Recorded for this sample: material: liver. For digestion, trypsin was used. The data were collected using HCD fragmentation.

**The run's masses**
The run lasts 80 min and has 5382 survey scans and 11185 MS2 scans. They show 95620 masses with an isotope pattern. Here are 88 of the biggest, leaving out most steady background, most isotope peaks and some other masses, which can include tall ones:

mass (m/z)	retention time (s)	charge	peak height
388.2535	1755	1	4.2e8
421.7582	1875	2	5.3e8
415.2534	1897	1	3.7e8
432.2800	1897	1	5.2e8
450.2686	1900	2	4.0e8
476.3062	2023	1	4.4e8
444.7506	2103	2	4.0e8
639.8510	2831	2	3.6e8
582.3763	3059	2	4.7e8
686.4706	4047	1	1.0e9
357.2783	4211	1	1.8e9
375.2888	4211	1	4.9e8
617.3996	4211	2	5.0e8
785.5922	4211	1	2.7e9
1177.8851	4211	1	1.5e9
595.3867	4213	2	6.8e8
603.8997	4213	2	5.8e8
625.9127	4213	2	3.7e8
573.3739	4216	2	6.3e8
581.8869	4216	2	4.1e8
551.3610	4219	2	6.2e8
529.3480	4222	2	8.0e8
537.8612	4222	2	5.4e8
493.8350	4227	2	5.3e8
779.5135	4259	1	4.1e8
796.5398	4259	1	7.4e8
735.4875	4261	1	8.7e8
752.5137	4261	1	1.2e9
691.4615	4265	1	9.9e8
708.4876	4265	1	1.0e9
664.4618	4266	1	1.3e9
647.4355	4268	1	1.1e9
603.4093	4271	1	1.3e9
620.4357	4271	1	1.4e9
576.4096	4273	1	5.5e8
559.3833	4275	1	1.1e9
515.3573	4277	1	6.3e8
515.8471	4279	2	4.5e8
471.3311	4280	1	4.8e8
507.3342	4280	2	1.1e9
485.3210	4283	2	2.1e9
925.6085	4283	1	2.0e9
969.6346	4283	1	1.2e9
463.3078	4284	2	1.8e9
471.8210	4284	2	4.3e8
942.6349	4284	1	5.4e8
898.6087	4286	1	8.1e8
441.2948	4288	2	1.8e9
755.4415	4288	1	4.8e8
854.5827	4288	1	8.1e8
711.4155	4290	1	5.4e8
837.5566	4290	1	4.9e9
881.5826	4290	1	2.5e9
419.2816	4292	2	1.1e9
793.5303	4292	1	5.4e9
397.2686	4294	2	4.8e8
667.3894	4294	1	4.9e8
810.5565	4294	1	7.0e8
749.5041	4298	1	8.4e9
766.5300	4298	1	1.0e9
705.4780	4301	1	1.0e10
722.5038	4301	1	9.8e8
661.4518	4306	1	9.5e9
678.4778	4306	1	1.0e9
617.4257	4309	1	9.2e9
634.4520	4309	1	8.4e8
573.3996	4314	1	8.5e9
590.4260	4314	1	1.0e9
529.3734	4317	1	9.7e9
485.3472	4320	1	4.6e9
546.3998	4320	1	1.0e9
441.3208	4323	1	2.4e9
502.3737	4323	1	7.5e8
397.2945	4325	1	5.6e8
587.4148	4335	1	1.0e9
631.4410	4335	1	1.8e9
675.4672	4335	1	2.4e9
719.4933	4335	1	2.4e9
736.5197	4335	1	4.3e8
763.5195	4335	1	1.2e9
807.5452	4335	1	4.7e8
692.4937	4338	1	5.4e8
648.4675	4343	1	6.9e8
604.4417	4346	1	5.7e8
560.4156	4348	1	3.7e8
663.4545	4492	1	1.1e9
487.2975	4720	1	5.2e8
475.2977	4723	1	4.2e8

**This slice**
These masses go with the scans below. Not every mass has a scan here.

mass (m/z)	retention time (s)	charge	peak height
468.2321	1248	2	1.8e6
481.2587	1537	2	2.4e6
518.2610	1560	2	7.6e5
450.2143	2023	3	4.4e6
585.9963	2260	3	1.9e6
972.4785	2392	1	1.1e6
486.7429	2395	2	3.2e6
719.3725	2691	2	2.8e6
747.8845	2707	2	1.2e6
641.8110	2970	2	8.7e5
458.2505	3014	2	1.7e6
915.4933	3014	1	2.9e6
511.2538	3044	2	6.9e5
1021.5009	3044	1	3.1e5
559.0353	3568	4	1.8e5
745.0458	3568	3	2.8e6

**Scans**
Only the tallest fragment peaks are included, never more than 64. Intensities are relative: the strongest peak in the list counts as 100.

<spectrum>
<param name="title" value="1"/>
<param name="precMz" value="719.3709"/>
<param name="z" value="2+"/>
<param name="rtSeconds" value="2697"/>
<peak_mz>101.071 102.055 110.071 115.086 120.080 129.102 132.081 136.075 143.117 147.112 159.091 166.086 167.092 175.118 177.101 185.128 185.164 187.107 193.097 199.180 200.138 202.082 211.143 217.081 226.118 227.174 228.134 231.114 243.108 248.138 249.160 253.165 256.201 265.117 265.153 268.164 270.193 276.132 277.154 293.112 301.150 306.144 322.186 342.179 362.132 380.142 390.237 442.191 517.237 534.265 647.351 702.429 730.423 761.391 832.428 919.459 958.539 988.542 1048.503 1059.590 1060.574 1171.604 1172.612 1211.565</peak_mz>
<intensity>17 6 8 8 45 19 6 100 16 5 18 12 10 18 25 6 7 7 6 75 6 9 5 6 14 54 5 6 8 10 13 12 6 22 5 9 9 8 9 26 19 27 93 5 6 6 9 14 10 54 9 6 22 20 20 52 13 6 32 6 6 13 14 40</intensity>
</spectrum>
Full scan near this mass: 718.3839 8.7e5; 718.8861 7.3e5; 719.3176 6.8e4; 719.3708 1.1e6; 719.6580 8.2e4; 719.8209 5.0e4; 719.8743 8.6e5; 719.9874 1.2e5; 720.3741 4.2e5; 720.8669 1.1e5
Interpreted peaks:
y1 +R 175.118
y2 +F 322.186
y4 +PD 534.265
y5 +I 647.351
y6 +N 761.391
y7 +A 832.428
y8 +S 919.459
y9 +E 1048.503
y10 +Y 1211.565
b2 +LL 227.174
b3 +Y 390.237
y4-NH3 517.237
a2 199.180
int NI-CO 200.138
int IP 211.143
int ES 217.081
int NI 228.134
int LY-CO 249.160
int YE-CO 265.117
int LY 277.154
int YE 293.112
int YES-H2O 362.132
int YES 380.142
E immonium 102.055
F immonium 120.080
Y immonium 136.075
Putative peptide: LLYESANIPDFR
Reliability: near certain, 99%
Next best: nothing close

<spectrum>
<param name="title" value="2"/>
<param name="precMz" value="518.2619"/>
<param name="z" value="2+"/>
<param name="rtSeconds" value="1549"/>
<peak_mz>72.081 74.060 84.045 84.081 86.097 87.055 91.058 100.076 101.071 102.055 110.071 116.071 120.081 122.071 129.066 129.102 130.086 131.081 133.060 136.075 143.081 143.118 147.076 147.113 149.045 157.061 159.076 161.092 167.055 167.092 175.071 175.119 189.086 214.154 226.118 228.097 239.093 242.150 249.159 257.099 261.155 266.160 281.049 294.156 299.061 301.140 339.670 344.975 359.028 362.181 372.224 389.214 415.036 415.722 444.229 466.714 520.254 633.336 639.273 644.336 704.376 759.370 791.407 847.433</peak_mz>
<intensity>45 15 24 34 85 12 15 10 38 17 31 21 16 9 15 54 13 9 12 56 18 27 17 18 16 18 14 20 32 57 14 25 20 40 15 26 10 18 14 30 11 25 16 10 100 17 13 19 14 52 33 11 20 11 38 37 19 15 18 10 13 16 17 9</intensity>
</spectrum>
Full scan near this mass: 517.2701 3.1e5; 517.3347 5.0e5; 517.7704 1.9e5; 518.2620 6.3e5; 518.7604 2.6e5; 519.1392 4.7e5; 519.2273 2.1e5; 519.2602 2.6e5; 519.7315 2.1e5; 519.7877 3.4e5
Interpreted peaks:
y1 +K 147.113
y3 +PQ 372.224
y8 847.433
b2 +ST 189.086
y1-H2O 129.102
y1-NH3 130.086
b3-H2O 228.097
a2 161.092
T immonium 74.060
Q-NH3 immonium 84.045
K-NH3 immonium 84.081
L/I immonium 86.097
Q immonium 101.071
Putative peptide: STGSSLMPQK
Reliability: long shot, 30%
Next best: another sequence or form [likely, 70%]

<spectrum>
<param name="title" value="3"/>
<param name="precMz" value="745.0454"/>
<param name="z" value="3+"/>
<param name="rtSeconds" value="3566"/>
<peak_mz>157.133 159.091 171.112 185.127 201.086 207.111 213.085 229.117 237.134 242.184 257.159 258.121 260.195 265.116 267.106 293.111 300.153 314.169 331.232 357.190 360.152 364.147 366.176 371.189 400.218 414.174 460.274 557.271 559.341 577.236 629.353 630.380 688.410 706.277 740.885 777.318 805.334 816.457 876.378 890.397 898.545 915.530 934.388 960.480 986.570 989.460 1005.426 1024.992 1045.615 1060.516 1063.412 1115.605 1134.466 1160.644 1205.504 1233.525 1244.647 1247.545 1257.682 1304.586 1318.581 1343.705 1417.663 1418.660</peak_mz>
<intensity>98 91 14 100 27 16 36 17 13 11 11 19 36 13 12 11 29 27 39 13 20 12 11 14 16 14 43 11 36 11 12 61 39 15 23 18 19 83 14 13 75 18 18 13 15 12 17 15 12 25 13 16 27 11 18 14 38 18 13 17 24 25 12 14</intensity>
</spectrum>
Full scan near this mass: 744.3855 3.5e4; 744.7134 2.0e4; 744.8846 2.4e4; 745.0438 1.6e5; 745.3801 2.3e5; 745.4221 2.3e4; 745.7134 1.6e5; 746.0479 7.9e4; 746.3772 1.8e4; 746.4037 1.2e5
Interpreted peaks:
y2 +LK 260.195
y3 +A 331.232
y4 +E 460.274
y5 +V 559.341
y6 +A 630.380
y7 +W 816.457
y8 +V 915.530
y9 +A 986.570
y10 +E 1115.605
y11 +E 1244.647
y12 +V 1343.705
y13 2+ +H 740.885
y16 2+ +YFE 960.480
y17 2+ +E 1024.992
y18 2+ +A 1060.516
b2 +IA 185.127
b3 +E 314.169
b7 890.397
b8 +V 989.460
b10 +EE 1247.545
b11 +A 1318.581
b12 +V 1417.663
y2-H2O 242.184
y7-NH3 2+ 400.218
a2 157.133
int AV 171.112
int AE 201.086
int VE 229.117
int HV 237.134
int WA 258.121
int EY-CO 265.116
int EH 267.106
int EY 293.111
int EAV 300.153
int AVW 357.190
int AEY 364.147
int EHV 366.176
int AVEA 371.189
int FEH 414.174
int YFEH 577.236
W immonium 159.091
b12 isotope 1418.660
Putative peptide: IAEYFEHVEEAVWAVEALK
Reliability: near certain, 99%
Next best: nothing close

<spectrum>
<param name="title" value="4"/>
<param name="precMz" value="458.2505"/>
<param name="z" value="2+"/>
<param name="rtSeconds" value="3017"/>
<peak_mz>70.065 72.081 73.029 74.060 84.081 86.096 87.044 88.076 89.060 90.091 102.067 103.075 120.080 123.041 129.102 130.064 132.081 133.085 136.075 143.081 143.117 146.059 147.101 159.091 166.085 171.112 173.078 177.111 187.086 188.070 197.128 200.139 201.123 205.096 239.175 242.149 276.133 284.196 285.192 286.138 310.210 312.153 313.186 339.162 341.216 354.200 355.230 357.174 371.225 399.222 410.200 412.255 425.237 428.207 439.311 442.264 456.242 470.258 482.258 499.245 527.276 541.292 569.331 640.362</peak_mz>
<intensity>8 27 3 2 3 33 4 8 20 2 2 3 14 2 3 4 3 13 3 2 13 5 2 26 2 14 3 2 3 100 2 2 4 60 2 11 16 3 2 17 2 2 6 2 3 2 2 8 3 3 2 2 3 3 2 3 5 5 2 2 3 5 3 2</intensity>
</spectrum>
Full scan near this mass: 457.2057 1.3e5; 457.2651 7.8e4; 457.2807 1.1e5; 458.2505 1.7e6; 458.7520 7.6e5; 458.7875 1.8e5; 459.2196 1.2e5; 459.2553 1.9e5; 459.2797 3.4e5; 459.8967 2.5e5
Interpreted peaks:
y1 +W 205.096
y2 +A 276.133
b2 +VA 171.112
b3 +D 286.138
b4 +I 399.222
b5 +G 456.242
b6 +L 569.331
b7 +A 640.362
y1-H2O 187.086
a2 143.117
a4 371.225
int AA 143.081
int GLA 242.149
int IGL 284.196
int GLAA 313.186
int IGLA 355.230
int ADIG 357.174
V immonium 72.081
L/I immonium 86.096
W immonium 159.091
Putative peptide: VADIGLAAW
Reliability: near certain, 99%
Next best: nothing close

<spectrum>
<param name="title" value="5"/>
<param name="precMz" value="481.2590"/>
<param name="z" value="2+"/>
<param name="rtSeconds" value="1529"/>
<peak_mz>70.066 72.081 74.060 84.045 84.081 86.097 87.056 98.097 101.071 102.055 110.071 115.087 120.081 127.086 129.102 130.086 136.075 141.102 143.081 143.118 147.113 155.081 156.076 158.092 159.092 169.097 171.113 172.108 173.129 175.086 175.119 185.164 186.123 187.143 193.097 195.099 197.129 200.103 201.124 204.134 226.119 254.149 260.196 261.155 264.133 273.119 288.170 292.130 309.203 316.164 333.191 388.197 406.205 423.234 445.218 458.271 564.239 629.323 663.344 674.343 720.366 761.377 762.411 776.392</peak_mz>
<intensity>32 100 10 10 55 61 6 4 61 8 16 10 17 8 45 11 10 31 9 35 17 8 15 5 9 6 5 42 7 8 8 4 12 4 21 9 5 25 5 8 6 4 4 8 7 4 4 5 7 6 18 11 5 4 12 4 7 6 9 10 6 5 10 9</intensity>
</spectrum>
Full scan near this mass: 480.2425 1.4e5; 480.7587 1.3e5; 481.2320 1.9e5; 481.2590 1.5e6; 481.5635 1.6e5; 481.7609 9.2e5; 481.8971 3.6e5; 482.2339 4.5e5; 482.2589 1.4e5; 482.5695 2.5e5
Interpreted peaks: -
Putative peptide: unknown

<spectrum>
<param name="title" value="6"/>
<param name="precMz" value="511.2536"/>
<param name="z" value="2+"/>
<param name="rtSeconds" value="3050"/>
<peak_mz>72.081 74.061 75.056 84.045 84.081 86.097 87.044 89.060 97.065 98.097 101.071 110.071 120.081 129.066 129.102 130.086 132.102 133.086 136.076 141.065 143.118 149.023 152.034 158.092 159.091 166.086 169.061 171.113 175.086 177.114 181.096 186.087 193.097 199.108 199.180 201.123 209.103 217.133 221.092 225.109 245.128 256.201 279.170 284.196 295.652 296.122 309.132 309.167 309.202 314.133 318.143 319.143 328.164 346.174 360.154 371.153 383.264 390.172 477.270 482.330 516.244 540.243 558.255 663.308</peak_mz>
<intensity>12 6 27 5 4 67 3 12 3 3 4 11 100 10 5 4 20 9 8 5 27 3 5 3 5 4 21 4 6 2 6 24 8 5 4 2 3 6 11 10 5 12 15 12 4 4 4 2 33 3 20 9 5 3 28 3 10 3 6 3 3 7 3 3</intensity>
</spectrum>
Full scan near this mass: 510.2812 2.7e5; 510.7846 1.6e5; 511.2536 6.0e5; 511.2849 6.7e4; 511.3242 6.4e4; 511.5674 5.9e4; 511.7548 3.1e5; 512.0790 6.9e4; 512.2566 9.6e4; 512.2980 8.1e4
Interpreted peaks:
y1 +L 132.102
y2 +F 279.170
y4 +PT 477.270
b2 +GQ 186.087
b2-NH3 169.061
a2 158.092
int DPT-H2O 296.122
int DPT 314.133
int PTF-H2O 328.164
int PTF 346.174
int PFD 360.154
int PFDPT 558.255
T immonium 74.061
Q-NH3 immonium 84.045
L/I immonium 86.097
Q immonium 101.071
F immonium 120.081
Putative peptide: GQPFDPTFL
Reliability: very likely, 95%
Next best: nothing close

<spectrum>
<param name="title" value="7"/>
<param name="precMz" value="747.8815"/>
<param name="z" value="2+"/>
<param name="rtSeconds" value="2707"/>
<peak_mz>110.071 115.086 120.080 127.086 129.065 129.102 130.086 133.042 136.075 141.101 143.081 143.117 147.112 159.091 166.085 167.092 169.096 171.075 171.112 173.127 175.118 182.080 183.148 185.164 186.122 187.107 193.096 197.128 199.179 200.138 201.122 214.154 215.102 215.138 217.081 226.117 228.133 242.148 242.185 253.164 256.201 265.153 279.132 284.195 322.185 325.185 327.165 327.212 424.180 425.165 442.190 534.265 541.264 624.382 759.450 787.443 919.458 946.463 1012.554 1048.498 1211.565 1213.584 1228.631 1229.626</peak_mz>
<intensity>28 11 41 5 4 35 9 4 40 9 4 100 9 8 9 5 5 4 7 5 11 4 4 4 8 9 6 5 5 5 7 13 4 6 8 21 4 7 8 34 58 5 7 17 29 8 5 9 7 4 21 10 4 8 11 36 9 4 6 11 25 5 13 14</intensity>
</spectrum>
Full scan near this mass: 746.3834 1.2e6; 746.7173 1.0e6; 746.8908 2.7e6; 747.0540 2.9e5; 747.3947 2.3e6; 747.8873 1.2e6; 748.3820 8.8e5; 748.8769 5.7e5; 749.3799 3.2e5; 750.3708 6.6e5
Relative to scan 1, the neutral mass is about 57.02 Da heavier. Recurring here: scan 1's y1, y2, y4, y8, y9 and y10. Shifted by that mass: that scan's b2 to 284.195.
Interpreted peaks:
y1 +R 175.118
y2 +F 322.185
y4 +PD 534.265
y8 919.458
y9 +E 1048.498
y10 +Y 1211.565
b1 +(cam)-L 171.112
b2 +L 284.195
a1 143.117
a2 256.201
int NI-CO 200.138
int ES 217.081
int NI 228.133
int NIP 325.185
F immonium 120.080
Y immonium 136.075
Putative peptide: (cam)-LLYESANIPDFR
Reliability: very likely, 85%
Next best: another sequence or form [long shot, 15%]

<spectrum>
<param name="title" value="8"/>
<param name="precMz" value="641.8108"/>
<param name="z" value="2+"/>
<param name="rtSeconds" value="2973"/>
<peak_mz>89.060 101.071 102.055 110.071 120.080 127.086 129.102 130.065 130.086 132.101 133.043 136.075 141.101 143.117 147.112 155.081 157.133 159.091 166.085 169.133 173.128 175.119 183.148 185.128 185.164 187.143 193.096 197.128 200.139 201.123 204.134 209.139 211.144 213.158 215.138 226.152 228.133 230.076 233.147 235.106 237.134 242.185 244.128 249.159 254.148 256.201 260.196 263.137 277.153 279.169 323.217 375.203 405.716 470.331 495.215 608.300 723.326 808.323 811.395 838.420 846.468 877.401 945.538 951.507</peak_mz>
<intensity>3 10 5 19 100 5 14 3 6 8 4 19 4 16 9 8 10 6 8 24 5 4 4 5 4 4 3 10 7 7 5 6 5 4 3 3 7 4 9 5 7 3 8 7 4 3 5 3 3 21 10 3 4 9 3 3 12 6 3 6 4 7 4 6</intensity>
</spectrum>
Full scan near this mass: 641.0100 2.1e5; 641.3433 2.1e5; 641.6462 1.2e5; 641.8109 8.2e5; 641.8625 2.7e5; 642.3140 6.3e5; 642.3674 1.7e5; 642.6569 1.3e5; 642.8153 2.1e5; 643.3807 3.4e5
Interpreted peaks:
y1 +L 132.101
y2 +F 279.169
b2 +YL 277.153
b7 808.323
a2 249.159
Q immonium 101.071
F immonium 120.080
C(cam) immonium 133.043
Y immonium 136.075
Putative peptide: YLQDAGC(cam)PVFL
Reliability: toss-up, 40%
Next best: another sequence or form [toss-up, 60%]

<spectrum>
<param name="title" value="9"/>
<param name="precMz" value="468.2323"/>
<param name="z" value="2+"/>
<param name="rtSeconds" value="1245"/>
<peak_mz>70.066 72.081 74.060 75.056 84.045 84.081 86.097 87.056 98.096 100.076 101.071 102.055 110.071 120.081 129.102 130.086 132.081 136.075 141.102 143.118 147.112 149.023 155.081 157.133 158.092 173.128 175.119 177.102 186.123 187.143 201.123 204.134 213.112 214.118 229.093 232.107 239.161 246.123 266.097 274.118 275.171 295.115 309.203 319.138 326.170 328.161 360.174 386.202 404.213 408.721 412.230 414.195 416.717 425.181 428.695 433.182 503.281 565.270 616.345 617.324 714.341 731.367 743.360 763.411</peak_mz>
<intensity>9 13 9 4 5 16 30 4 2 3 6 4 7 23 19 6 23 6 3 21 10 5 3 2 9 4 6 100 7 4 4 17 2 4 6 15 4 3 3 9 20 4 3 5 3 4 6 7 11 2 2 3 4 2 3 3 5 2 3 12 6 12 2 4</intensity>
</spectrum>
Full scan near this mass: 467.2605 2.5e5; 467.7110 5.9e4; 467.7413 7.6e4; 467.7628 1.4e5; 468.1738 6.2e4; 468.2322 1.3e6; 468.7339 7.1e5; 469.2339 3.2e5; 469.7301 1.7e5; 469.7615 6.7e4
Interpreted peaks:
y1 +K 147.112
y2 +G 204.134
y3 +A 275.171
y4 +E 404.213
y5 +V 503.281
y6 +N 617.324
y7 +N 731.367
b2 +(cam)-FN 319.138
b3 +N 433.182
y1-H2O 129.102
y1-NH3 130.086
y2-H2O 186.123
y4-H2O 386.202
y7-NH3 714.341
a1 177.102
int NV 214.118
int NN 229.093
int NNV 328.161
int NVEA 414.195
V immonium 72.081
E-H2O immonium 84.045
K-NH3 immonium 84.081
N immonium 87.056
E immonium 102.055
F immonium 120.081
Putative peptide: (cam)-FNNVEAGK
Reliability: very likely, 90%
Next best: nothing close

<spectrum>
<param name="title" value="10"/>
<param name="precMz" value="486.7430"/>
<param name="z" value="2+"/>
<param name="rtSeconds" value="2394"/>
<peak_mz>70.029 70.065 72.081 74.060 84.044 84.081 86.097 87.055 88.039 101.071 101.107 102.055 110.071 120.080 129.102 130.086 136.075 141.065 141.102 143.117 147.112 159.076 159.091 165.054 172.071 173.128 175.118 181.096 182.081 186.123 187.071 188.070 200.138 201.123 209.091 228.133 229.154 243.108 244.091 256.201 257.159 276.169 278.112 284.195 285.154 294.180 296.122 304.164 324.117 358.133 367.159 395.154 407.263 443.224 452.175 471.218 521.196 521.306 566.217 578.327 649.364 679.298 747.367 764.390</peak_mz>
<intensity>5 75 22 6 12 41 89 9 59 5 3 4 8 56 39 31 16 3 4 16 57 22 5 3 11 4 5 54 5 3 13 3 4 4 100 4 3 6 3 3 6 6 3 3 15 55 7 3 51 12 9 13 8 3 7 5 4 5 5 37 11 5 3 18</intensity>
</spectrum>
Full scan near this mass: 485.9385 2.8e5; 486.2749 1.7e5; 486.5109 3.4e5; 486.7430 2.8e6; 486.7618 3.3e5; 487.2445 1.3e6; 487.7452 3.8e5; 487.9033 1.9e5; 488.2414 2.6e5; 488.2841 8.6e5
Interpreted peaks:
y1 +K 147.112
y2 +F 294.180
y3 +I 407.263
y4 +N 521.306
y5 +G 578.327
y6 +A 649.364
y7 +D 764.390
b2 +(pyro)-QP 209.091
b3 +D 324.117
b4 +A 395.154
b5 +G 452.175
b6 +N 566.217
b7 +I 679.298
y1-H2O 129.102
y1-NH3 130.086
y2-H2O 276.169
y7-NH3 747.367
a1 84.044
a2 181.096
a3 296.122
a4 367.159
int DA-CO 159.076
int GN 172.071
int DA 187.071
int NI-CO 200.138
int NI 228.133
int AGN 243.108
int DAG 244.091
int GNI 285.154
int DAGN 358.133
P immonium 70.065
K-NH3 immonium 84.081
L/I immonium 86.097
N immonium 87.055
D immonium 88.039
Q immonium 101.071
K immonium 101.107
F immonium 120.080
Putative peptide: (pyro)-QPDAGNIFK
Reliability: near certain, 99%
Next best: nothing close

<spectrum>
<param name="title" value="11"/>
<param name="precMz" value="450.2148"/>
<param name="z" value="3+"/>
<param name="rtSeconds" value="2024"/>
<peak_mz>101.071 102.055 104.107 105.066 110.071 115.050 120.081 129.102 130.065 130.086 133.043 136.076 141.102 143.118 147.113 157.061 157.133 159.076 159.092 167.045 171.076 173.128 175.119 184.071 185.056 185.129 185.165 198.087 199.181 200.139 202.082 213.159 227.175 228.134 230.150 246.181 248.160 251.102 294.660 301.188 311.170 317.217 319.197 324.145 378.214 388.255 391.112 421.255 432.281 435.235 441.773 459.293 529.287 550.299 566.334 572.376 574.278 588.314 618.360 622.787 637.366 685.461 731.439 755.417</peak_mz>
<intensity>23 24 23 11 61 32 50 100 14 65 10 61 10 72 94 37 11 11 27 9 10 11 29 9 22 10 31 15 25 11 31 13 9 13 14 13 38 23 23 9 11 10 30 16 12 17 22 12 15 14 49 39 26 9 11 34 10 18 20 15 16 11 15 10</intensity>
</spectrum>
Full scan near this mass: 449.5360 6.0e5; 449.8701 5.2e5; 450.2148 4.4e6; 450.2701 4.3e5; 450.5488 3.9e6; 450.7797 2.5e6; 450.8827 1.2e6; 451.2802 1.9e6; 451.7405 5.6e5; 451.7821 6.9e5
Interpreted peaks:
y1 +K 147.113
y2 +T 248.160
y3 +A 319.197
y4 +L 432.281
y5 +W 618.360
y6 +H 755.417
y6 2+ 378.214
y7 2+ +N 435.235
y9 2+ +DY 574.278
b2 +SN 202.082
y1-H2O 129.102
y1-NH3 130.086
y2-H2O 230.150
y3-H2O 301.188
y10-NH3 2+ 622.787
b2-H2O 184.071
b2-NH3 185.056
H immonium 110.071
Y immonium 136.076
W immonium 159.092
Putative peptide: SNDYNHWLATK
Reliability: near certain, 99%
Next best: nothing close

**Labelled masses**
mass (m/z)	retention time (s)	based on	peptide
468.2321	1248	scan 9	(cam)-FNNVEAGK
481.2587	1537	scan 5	not assigned
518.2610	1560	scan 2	STGSSLMPQK (only a guess)
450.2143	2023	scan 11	SNDYNHWLATK
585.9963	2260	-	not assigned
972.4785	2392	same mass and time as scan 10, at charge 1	(pyro)-QPDAGNIFK
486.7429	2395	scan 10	(pyro)-QPDAGNIFK
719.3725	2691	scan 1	LLYESANIPDFR
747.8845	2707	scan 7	(cam)-LLYESANIPDFR
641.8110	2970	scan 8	YLQDAGC(cam)PVFL (only a guess)
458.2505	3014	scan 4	VADIGLAAW
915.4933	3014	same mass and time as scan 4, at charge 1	VADIGLAAW
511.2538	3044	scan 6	GQPFDPTFL
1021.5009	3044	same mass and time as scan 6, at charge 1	GQPFDPTFL
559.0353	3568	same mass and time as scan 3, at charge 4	IAEYFEHVEEAVWAVEALK
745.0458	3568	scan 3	IAEYFEHVEEAVWAVEALK